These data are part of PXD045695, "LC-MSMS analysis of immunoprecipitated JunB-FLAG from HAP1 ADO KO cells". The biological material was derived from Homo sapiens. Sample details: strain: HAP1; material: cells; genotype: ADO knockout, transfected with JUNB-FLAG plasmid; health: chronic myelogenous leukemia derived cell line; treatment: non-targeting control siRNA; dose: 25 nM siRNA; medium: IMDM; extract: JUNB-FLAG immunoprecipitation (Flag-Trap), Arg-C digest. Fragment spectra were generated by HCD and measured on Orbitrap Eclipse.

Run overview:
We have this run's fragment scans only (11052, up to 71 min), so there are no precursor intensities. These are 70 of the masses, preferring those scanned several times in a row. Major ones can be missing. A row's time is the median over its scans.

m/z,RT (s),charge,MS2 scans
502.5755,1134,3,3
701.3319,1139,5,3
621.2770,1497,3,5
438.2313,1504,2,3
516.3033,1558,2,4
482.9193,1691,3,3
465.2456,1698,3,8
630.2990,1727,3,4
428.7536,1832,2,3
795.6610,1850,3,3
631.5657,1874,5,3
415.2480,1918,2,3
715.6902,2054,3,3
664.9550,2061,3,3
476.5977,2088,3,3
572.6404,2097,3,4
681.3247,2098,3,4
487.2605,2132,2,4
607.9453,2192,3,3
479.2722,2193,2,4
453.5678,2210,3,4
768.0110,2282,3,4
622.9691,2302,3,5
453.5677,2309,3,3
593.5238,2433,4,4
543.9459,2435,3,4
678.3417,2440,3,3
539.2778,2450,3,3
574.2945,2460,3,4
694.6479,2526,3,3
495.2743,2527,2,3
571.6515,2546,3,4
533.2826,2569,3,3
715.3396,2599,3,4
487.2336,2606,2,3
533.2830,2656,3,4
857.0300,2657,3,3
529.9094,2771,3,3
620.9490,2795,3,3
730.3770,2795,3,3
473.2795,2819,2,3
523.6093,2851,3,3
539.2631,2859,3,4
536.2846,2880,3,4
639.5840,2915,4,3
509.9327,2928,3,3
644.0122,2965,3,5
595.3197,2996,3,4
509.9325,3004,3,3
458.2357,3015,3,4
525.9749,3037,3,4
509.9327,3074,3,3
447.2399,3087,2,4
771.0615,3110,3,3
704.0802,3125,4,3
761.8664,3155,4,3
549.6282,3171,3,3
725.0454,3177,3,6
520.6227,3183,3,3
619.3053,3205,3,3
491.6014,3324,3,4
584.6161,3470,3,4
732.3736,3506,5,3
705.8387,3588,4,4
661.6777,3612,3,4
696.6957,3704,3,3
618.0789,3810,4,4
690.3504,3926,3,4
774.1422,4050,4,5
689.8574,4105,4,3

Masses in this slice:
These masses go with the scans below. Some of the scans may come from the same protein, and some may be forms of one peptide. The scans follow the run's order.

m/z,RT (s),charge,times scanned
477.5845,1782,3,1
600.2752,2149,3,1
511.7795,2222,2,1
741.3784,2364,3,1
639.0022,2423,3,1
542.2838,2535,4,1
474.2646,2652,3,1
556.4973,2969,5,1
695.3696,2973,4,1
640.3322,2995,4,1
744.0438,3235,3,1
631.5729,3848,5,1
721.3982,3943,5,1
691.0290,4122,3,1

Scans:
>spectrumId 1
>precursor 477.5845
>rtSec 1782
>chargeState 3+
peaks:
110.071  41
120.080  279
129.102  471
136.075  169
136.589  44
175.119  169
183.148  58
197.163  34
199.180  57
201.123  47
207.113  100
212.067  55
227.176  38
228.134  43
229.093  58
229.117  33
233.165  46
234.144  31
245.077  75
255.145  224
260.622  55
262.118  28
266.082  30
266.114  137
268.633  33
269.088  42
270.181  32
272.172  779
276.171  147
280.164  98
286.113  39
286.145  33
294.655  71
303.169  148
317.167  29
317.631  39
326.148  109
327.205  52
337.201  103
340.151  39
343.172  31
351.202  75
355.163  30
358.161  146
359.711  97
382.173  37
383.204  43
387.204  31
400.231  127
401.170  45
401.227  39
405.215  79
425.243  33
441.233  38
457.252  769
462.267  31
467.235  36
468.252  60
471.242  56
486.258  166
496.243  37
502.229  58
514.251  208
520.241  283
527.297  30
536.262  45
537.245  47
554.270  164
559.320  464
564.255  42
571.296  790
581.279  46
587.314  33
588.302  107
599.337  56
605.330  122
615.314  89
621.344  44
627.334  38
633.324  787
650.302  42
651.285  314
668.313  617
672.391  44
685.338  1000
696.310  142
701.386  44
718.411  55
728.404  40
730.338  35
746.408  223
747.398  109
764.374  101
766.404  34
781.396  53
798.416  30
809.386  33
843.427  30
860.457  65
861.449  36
Putative peptide: FKEDLLNNGQPR (prob. 0.99)
From: Palladin (PALLD, Q8WX93)
Assigned peaks: [(175.12, "y1"), (272.17, "y2"), (136.59, "y2²⁺"), (400.23, "y3"), (457.25, "y4"), (571.30, "y5"), (685.34, "y6"), (343.17, "y6²⁺"), (798.42, "y7"), (276.17, "b2"), (405.22, "b3"), (520.24, "b4"), (260.62, "b4²⁺"), (633.32, "b5"), (317.17, "b5²⁺"), (746.41, "b6"), (860.46, "b7"), (255.15, "y2-NH3"), (383.20, "y3-NH3"), (554.27, "y5-NH3"), (668.31, "y6-NH3"), (781.40, "y7-NH3"), (387.20, "b3-H2O"), (502.23, "b4-H2O"), (615.31, "b5-H2O"), (728.40, "b6-H2O"), (843.43, "b7-NH3"), (605.33, "a5"), (718.41, "a6"), (199.18, "internal LL-CO"), (201.12, "internal DL-CO"), (227.18, "internal LL"), (228.13, "internal LN"), (229.09, "internal NN"), (229.12, "internal DL"), (245.08, "internal ED"), (286.11, "internal NNG"), (340.15, "internal EDL-H2O"), (358.16, "internal EDL"), (471.24, "internal EDLL"), (486.26, "internal KEDL"), (120.08, "F immonium")]

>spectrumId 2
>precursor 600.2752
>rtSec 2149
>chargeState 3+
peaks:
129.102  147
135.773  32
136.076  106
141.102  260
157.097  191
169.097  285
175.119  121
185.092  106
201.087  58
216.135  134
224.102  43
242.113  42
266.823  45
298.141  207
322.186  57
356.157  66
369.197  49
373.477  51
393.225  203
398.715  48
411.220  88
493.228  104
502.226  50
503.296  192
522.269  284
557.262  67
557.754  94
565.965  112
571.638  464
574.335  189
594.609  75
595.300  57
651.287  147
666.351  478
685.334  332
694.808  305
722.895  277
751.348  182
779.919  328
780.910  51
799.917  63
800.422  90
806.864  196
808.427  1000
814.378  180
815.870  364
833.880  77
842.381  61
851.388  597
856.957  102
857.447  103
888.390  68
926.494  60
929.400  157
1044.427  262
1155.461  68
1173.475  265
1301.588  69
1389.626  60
Putative peptide: unidentified

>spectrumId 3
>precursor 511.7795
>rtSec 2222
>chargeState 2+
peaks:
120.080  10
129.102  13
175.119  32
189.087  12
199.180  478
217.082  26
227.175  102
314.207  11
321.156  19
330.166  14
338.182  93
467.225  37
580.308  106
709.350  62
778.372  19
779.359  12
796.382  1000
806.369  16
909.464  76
Putative peptide: LISEIEYR (prob. 0.99)
From: Palladin (PALLD, Q8WX93)
Assigned peaks: [(175.12, "y1"), (338.18, "y2"), (467.23, "y3"), (580.31, "y4"), (709.35, "y5"), (796.38, "y6"), (909.46, "y7"), (227.18, "b2"), (314.21, "b3"), (321.16, "y2-NH3"), (778.37, "y6-H2O"), (779.36, "y6-NH3"), (199.18, "a2"), (189.09, "internal SE-CO"), (217.08, "internal SE"), (330.17, "internal ISE")]

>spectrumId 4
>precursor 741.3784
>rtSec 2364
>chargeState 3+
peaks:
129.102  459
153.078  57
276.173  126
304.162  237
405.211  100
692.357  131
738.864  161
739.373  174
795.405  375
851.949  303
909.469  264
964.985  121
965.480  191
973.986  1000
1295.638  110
Against scan 1, this peptide measures about 791.38 Da heavier. The peaks in common include that scan's b2 and b3. Shifted by that mass, divided by the ion's charge: that scan's y6²⁺ to 738.86 (y12²⁺ here).
Putative peptide: FKEDLLNNGQPRLTYEER (prob. 0.90)
From: Palladin (PALLD, Q8WX93)
Assigned peaks: [(304.16, "y2"), (738.86, "y12²⁺"), (795.41, "y13²⁺"), (851.95, "y14²⁺"), (909.47, "y15²⁺"), (973.99, "y16²⁺"), (692.36, "y17³⁺"), (276.17, "b2"), (405.21, "b3"), (964.99, "y16-H2O²⁺"), (965.48, "y16-NH3²⁺"), (739.37, "y12²⁺ iso1")]

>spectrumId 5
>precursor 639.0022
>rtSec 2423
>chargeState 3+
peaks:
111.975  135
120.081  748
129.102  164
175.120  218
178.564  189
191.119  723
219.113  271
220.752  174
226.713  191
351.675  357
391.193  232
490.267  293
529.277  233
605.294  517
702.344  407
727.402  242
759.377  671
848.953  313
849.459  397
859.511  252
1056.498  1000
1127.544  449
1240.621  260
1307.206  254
Putative peptide: FAGASIKIAPAEGPDVSER (prob. 0.99)
From: Insulin-like growth factor 2 mRNA-binding protein 2 (IGF2BP2, Q9Y6M1)
Assigned peaks: [(175.12, "y1"), (391.19, "y3"), (490.27, "y4"), (605.29, "y5"), (702.34, "y6"), (351.68, "y6²⁺"), (759.38, "y7"), (1056.50, "y10"), (1127.54, "y11"), (1240.62, "y12"), (848.95, "y17²⁺"), (219.11, "b2"), (859.51, "b9"), (529.28, "b6-H2O"), (191.12, "a2"), (120.08, "F immonium"), (849.46, "y17²⁺ iso1")]

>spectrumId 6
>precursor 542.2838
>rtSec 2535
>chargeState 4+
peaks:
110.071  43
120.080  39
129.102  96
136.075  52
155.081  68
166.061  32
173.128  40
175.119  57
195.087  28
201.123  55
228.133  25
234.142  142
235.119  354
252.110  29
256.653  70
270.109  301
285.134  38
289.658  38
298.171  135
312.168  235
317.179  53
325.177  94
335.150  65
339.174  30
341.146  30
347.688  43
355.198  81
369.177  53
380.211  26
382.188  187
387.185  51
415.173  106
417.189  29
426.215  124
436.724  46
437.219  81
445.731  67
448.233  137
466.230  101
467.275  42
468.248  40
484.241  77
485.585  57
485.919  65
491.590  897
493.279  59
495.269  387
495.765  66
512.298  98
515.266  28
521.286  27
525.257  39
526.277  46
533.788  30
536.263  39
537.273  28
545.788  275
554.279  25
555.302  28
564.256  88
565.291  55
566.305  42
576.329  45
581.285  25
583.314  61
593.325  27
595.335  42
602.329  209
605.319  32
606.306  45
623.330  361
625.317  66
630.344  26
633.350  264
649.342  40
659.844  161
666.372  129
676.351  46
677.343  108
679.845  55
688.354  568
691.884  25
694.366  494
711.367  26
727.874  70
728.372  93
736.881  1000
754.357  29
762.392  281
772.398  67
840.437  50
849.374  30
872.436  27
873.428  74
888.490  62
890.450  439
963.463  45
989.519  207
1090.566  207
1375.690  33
Putative peptide: PHFLQAPGDLTVQEGKLC(cam)R (prob. 0.99)
From: Palladin (PALLD, Q8WX93)
Assigned peaks: [(175.12, "y1"), (335.15, "y2"), (448.23, "y3"), (576.33, "y4"), (633.35, "y5"), (317.18, "y5²⁺"), (762.39, "y6"), (890.45, "y7"), (445.73, "y7²⁺"), (989.52, "y8"), (1090.57, "y9"), (545.79, "y9²⁺"), (602.33, "y10²⁺"), (659.84, "y11²⁺"), (1375.69, "y12"), (688.35, "y12²⁺"), (736.88, "y13²⁺"), (491.59, "y13³⁺"), (772.40, "y14²⁺"), (515.27, "y14³⁺"), (235.12, "b2"), (382.19, "b3"), (495.27, "b4"), (623.33, "b5"), (312.17, "b5²⁺"), (694.37, "b6"), (347.69, "b6²⁺"), (963.46, "b9"), (872.44, "y7-H2O"), (873.43, "y7-NH3"), (436.72, "y7-H2O²⁺"), (437.22, "y7-NH3²⁺"), (537.27, "y9-NH3²⁺"), (593.33, "y10-H2O²⁺"), (679.85, "y12-NH3²⁺"), (727.87, "y13-H2O²⁺"), (728.37, "y13-NH3²⁺"), (605.32, "b5-H2O"), (606.31, "b5-NH3"), (676.35, "b6-H2O"), (677.34, "b6-NH3"), (339.17, "b6-NH3²⁺"), (467.28, "a4"), (595.34, "a5"), (666.37, "a6"), (155.08, "internal PG"), (173.13, "internal TV-CO"), (201.12, "internal TV"), (228.13, "internal VQ"), (270.11, "internal PGD"), (285.13, "internal HF"), (341.15, "internal APGD"), (387.19, "internal GDLT"), (484.24, "internal PGDLT"), (526.28, "internal HFLQ"), (110.07, "H immonium"), (120.08, "F immonium")]

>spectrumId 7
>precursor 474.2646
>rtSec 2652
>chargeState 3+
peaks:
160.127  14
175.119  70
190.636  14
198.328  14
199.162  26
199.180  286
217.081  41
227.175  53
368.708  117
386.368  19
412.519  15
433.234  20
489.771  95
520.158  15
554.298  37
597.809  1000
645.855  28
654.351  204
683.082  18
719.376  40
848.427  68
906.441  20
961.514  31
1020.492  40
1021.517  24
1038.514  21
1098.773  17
Putative peptide: LISEIEYRLER (prob. 0.99)
From: Palladin (PALLD, Q8WX93)
Assigned peaks: [(175.12, "y1"), (368.71, "y5²⁺"), (433.23, "y6²⁺"), (489.77, "y7²⁺"), (554.30, "y8²⁺"), (597.81, "y9²⁺"), (654.35, "y10²⁺"), (227.18, "b2"), (719.38, "y5-NH3"), (961.51, "y7-NH3"), (199.18, "a2"), (217.08, "internal SE")]

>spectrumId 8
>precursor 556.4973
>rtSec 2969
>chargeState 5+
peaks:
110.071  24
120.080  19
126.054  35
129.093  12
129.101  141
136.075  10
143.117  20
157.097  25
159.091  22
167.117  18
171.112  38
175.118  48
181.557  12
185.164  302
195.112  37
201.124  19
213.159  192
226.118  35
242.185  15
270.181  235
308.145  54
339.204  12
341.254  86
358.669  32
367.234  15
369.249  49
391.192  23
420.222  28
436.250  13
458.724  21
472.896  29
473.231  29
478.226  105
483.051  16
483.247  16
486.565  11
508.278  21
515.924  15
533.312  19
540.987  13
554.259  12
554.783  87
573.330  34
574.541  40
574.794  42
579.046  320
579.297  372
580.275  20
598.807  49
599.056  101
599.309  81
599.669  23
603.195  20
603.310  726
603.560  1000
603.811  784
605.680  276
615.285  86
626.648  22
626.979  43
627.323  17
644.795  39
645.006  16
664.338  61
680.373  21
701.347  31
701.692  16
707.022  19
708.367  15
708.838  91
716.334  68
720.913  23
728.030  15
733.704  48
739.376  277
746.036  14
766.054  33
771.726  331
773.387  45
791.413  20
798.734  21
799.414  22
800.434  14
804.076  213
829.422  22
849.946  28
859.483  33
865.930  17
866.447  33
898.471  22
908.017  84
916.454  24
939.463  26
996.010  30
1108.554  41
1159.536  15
Putative peptide: VLGVPPPQIFWKKENESLTHSTDR (prob. 0.99)
From: Palladin (PALLD, Q8WX93)
Assigned peaks: [(175.12, "y1"), (391.19, "y3"), (478.23, "y4"), (615.29, "y5"), (308.15, "y5²⁺"), (716.33, "y6"), (358.67, "y6²⁺"), (829.42, "y7"), (916.45, "y8"), (458.72, "y8²⁺"), (1159.54, "y10"), (580.28, "y10²⁺"), (644.80, "y11²⁺"), (708.84, "y12²⁺"), (472.90, "y12³⁺"), (865.93, "y14²⁺"), (939.46, "y15²⁺"), (626.65, "y15³⁺"), (996.01, "y16²⁺"), (664.34, "y16³⁺"), (707.02, "y17³⁺"), (1108.55, "y18²⁺"), (739.38, "y18³⁺"), (771.73, "y19³⁺"), (804.08, "y20³⁺"), (213.16, "b2"), (270.18, "b3"), (369.25, "b4"), (185.16, "a2"), (242.19, "a3"), (341.25, "a4"), (339.20, "internal PQI"), (367.23, "internal LGVP"), (420.22, "internal PPPQ"), (533.31, "internal PPPQI"), (680.37, "internal PPPQIF"), (110.07, "H immonium"), (120.08, "F immonium"), (159.09, "W immonium"), (473.23, "y12³⁺ iso1"), (626.98, "y15³⁺ iso1")]

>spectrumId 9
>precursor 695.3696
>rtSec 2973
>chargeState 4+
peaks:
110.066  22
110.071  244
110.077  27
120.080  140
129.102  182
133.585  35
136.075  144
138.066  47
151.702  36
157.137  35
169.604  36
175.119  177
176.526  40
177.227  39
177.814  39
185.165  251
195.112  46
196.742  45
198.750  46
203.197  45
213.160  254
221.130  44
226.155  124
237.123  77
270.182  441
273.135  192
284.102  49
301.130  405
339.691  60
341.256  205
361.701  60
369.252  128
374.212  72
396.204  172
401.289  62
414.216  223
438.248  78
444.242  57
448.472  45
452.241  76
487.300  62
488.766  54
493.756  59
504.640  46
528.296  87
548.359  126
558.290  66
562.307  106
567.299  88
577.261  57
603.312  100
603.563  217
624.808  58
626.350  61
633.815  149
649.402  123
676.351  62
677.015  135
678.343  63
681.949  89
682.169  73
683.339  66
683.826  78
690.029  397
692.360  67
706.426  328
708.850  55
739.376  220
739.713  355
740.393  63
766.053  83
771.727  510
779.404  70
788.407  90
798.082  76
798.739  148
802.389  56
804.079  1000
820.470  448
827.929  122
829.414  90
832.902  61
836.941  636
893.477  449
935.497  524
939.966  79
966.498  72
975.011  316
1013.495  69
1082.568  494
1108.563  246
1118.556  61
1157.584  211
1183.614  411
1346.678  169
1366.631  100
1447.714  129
Same neutral mass as scan 8, at another charge and at about the same time. The peaks in common include scan 8's b3, b4, y1, y7, y18²⁺, y18³⁺, y19³⁺ and y20³⁺.
Putative peptide: VLGVPPPQIFWKKENESLTHSTDR (prob. 0.90)
From: Palladin (PALLD, Q8WX93)
Assigned peaks: [(175.12, "y1"), (829.41, "y7"), (1108.56, "y18²⁺"), (739.38, "y18³⁺"), (771.73, "y19³⁺"), (804.08, "y20³⁺"), (213.16, "b2"), (270.18, "b3"), (369.25, "b4"), (185.17, "a2"), (341.26, "a4"), (110.07, "H immonium"), (120.08, "F immonium"), (739.71, "y18³⁺ iso1")]

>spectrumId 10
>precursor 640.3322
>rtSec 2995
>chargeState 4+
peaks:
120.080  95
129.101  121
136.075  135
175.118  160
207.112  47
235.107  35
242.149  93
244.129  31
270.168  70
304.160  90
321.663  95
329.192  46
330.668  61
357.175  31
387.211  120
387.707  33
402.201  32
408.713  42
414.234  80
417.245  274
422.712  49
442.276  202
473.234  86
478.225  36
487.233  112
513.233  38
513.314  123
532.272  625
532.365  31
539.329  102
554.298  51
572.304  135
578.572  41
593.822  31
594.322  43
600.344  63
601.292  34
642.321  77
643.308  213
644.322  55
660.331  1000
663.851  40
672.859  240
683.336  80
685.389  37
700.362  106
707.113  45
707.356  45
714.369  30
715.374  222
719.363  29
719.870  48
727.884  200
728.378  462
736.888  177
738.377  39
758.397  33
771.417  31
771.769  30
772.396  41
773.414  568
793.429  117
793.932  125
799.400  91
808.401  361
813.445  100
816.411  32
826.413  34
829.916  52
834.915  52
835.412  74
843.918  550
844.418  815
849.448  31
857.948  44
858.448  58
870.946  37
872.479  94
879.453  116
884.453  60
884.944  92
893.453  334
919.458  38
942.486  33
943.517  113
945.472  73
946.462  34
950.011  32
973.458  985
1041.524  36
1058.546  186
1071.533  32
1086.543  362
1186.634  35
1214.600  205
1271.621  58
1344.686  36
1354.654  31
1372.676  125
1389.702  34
Putative peptide: TARIASDEEIQGTKDAVIQDLER (prob. 0.99)
From: Palladin (PALLD, Q8WX93)
Assigned peaks: [(175.12, "y1"), (304.16, "y2"), (417.25, "y3"), (532.27, "y4"), (660.33, "y5"), (330.67, "y5²⁺"), (773.41, "y6"), (387.21, "y6²⁺"), (872.48, "y7"), (943.52, "y8"), (1058.55, "y9"), (1186.63, "y10"), (593.82, "y10²⁺"), (672.86, "y12²⁺"), (736.89, "y13²⁺"), (793.43, "y14²⁺"), (857.95, "y15²⁺"), (572.30, "y15³⁺"), (329.19, "b3"), (442.28, "b4"), (513.31, "b5"), (600.34, "b6"), (715.37, "b7"), (844.42, "b8"), (422.71, "b8²⁺"), (973.46, "b9"), (487.23, "b9²⁺"), (1086.54, "b10"), (1214.60, "b11"), (1271.62, "b12"), (1372.68, "b13"), (808.40, "b15²⁺"), (843.92, "b16²⁺"), (893.45, "b17²⁺"), (1071.53, "b20²⁺"), (642.32, "y5-H2O"), (643.31, "y5-NH3"), (321.66, "y5-H2O²⁺"), (1041.52, "y9-NH3"), (663.85, "y12-H2O²⁺"), (727.88, "y13-H2O²⁺"), (728.38, "y13-NH3²⁺"), (478.23, "b9-H2O²⁺"), (1354.65, "b13-H2O"), (799.40, "b15-H2O²⁺"), (834.92, "b16-H2O²⁺"), (835.41, "b16-NH3²⁺"), (884.45, "b17-H2O²⁺"), (884.94, "b17-NH3²⁺"), (242.15, "internal IQ"), (244.13, "internal KD"), (357.18, "internal IQD"), (402.20, "internal GTKD"), (414.23, "internal KDAV"), (594.32, "y10²⁺ iso1"), (793.93, "y14²⁺ iso1"), (858.45, "y15²⁺ iso1")]

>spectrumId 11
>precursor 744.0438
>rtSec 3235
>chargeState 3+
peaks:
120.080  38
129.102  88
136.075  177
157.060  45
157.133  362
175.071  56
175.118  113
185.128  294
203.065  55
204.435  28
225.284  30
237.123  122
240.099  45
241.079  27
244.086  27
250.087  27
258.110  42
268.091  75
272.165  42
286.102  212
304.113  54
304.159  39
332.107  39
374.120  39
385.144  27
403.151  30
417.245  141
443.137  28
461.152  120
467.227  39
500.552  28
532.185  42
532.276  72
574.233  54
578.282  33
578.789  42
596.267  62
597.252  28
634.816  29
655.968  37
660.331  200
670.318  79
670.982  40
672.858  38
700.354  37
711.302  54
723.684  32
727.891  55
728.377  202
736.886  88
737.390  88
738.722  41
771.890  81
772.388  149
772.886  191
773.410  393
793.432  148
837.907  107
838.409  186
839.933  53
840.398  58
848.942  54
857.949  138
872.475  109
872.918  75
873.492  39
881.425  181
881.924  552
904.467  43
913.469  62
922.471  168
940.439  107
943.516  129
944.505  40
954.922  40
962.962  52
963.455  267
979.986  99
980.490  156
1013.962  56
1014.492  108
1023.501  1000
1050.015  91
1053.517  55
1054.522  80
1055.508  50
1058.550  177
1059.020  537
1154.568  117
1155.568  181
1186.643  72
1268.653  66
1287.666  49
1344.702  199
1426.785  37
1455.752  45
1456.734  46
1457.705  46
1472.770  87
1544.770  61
Relative to scan 10, this peptide measures about 328.19 Da lighter. Recurring here: scan 10's y7, y8, y9, y10, y12²⁺, y13²⁺, y14²⁺ and y15²⁺. Shifted by that mass: that scan's b5 to 185.13 (b2 here).
Putative peptide: IASDEEIQGTKDAVIQDLER (prob. 0.99)
From: Palladin (PALLD, Q8WX93)
Assigned peaks: [(175.12, "y1"), (304.16, "y2"), (417.25, "y3"), (532.28, "y4"), (660.33, "y5"), (773.41, "y6"), (872.48, "y7"), (943.52, "y8"), (1058.55, "y9"), (1186.64, "y10"), (1344.70, "y12"), (672.86, "y12²⁺"), (1472.77, "y13"), (736.89, "y13²⁺"), (793.43, "y14²⁺"), (857.95, "y15²⁺"), (922.47, "y16²⁺"), (979.99, "y17²⁺"), (1023.50, "y18²⁺"), (1059.02, "y19²⁺"), (185.13, "b2"), (1457.71, "b14"), (1455.75, "y13-NH3"), (727.89, "y13-H2O²⁺"), (728.38, "y13-NH3²⁺"), (848.94, "y15-H2O²⁺"), (913.47, "y16-H2O²⁺"), (1014.49, "y18-H2O²⁺"), (1050.02, "y19-H2O²⁺"), (1154.57, "b11-H2O"), (578.28, "b11-NH3²⁺"), (157.13, "a2"), (175.07, "internal SD-CO"), (203.07, "internal SD"), (332.11, "internal SDE"), (374.12, "internal DEE"), (461.15, "internal SDEE"), (578.79, "b11-NH3²⁺ iso1"), (737.39, "y13²⁺ iso1"), (980.49, "y17²⁺ iso1")]

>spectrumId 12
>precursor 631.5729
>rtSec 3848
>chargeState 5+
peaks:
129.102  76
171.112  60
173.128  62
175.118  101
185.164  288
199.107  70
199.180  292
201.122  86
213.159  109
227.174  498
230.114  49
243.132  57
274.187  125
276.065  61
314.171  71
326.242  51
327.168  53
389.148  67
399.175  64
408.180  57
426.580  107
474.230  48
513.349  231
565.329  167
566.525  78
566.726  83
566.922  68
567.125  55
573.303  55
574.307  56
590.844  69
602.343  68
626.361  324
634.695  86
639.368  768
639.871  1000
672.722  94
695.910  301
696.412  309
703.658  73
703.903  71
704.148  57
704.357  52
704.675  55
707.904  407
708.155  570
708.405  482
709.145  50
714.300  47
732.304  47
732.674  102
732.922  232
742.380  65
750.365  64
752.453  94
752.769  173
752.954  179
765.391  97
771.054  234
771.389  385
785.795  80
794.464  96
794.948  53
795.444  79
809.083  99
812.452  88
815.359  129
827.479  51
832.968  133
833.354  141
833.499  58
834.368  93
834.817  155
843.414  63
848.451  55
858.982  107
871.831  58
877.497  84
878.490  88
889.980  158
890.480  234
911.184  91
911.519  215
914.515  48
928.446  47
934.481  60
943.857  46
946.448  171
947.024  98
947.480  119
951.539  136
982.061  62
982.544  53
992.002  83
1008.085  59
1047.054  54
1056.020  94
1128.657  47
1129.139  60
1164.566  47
Putative peptide: ILVPTQFVGAIIGKEGLTIKNITKQTQSR (prob. 0.99)
From: Insulin-like growth factor 2 mRNA-binding protein 2 (IGF2BP2, Q9Y6M1)
Assigned peaks: [(175.12, "y1"), (848.45, "y7"), (602.34, "y10²⁺"), (794.46, "y14²⁺"), (858.98, "y15²⁺"), (951.54, "y17²⁺"), (634.70, "y17³⁺"), (1008.09, "y18²⁺"), (1128.66, "y21²⁺"), (752.77, "y21³⁺"), (785.80, "y22³⁺"), (834.82, "y23³⁺"), (877.50, "y24³⁺"), (911.18, "y25³⁺"), (566.53, "y26⁵⁺"), (227.17, "b2"), (326.24, "b3"), (474.23, "y4-NH3"), (914.52, "y16-NH3²⁺"), (199.18, "a2"), (566.73, "y26⁵⁺ iso1"), (566.92, "y26⁵⁺ iso2"), (567.13, "y26⁵⁺ iso3"), (911.52, "y25³⁺ iso1")]

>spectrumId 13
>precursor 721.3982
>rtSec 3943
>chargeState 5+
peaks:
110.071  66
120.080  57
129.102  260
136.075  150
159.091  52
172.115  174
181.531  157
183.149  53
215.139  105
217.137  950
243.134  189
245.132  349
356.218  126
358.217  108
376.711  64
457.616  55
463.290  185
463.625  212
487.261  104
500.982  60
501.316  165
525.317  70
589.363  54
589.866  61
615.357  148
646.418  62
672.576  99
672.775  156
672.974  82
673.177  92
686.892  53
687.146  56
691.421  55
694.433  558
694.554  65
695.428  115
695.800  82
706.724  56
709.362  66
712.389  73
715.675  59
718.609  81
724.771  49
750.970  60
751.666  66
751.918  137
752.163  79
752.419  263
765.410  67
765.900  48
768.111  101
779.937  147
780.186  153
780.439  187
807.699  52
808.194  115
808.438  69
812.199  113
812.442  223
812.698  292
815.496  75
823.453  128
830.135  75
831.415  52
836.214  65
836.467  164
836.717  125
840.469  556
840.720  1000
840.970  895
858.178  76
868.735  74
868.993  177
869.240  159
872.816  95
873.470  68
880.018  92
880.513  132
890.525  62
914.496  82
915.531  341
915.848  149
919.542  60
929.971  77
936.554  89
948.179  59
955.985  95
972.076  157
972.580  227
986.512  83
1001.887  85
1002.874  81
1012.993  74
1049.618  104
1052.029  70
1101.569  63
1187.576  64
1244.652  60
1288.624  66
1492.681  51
Putative peptide: MILEIMQKEADETKLAEEIPLKILAHNGLVGR (prob. 0.99)
From: Insulin-like growth factor 2 mRNA-binding protein 2 (IGF2BP2, Q9Y6M1)
Assigned peaks: [(501.32, "y5"), (615.36, "y6"), (752.42, "y7"), (376.71, "y7²⁺"), (823.45, "y8"), (936.55, "y9"), (1049.62, "y10"), (525.32, "y10²⁺"), (589.36, "y11²⁺"), (694.43, "y13²⁺"), (463.29, "y13³⁺"), (750.97, "y14²⁺"), (500.98, "y14³⁺"), (815.50, "y15²⁺"), (880.02, "y16²⁺"), (915.53, "y17²⁺"), (972.08, "y18²⁺"), (724.77, "y20³⁺"), (872.82, "y24³⁺"), (1001.89, "y27³⁺"), (672.58, "y30⁵⁺"), (245.13, "b2"), (358.22, "b3"), (487.26, "b4"), (1052.03, "b18²⁺"), (217.14, "a2"), (356.22, "internal ILE"), (110.07, "H immonium"), (463.63, "y13³⁺ iso1"), (589.87, "y11²⁺ iso1"), (672.78, "y30⁵⁺ iso1"), (672.97, "y30⁵⁺ iso2"), (673.18, "y30⁵⁺ iso3"), (880.51, "y16²⁺ iso1"), (972.58, "y18²⁺ iso1")]

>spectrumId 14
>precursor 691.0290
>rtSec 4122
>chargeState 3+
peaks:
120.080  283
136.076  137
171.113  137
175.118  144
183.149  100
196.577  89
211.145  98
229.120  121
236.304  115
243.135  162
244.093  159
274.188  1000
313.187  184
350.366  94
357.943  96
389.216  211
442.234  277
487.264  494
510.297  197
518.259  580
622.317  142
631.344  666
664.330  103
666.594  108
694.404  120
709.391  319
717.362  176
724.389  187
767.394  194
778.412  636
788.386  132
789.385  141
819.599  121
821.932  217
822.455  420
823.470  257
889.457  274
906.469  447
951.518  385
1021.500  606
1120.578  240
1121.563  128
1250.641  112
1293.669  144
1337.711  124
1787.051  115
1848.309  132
Putative peptide: LAQEPLGLEVDQFLEDVR (prob. 0.99)
From: Ribosome biogenesis protein NOP53 (NOP53, Q9NZM5)
Assigned peaks: [(175.12, "y1"), (274.19, "y2"), (389.22, "y3"), (518.26, "y4"), (631.34, "y5"), (778.41, "y6"), (906.47, "y7"), (1021.50, "y8"), (1120.58, "y9"), (313.19, "b3"), (442.23, "b4"), (709.39, "b7"), (951.52, "b9"), (1293.67, "b12"), (171.11, "internal LG"), (183.15, "internal PL-CO"), (211.15, "internal PL"), (229.12, "internal EV"), (243.14, "internal LE"), (244.09, "internal DQ"), (510.30, "internal PLGLE"), (120.08, "F immonium")]

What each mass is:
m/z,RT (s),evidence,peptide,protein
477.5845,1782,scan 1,FKEDLLNNGQPR,PALLD
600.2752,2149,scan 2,not assigned,-
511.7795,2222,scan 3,LISEIEYR,PALLD
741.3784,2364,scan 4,FKEDLLNNGQPRLTYEER,PALLD
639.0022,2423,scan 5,FAGASIKIAPAEGPDVSER,IGF2BP2
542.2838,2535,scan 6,PHFLQAPGDLTVQEGKLC(cam)R,PALLD
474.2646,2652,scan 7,LISEIEYRLER,PALLD
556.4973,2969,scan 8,VLGVPPPQIFWKKENESLTHSTDR,PALLD
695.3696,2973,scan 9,VLGVPPPQIFWKKENESLTHSTDR,PALLD
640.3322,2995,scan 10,TARIASDEEIQGTKDAVIQDLER,PALLD
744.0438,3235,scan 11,IASDEEIQGTKDAVIQDLER,PALLD
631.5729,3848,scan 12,ILVPTQFVGAIIGKEGLTIKNITKQTQSR,IGF2BP2
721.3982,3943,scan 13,MILEIMQKEADETKLAEEIPLKILAHNGLVGR,IGF2BP2
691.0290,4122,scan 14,LAQEPLGLEVDQFLEDVR,NOP53

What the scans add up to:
- Scans 1, 3, 4, 6, 7, 8, 9, 10 and 11: 8 peptides of Palladin (PALLD, Q8WX93). These scans cover residues 888-910, 914-931, 968-978, 1135-1153 and 1257-1280 of its 1383 residues.
- Scans 5, 12 and 13: 3 peptides of Insulin-like growth factor 2 mRNA-binding protein 2 (IGF2BP2, Q9Y6M1). These scans cover residues 198-226, 257-288 and 456-474 of its 599 residues.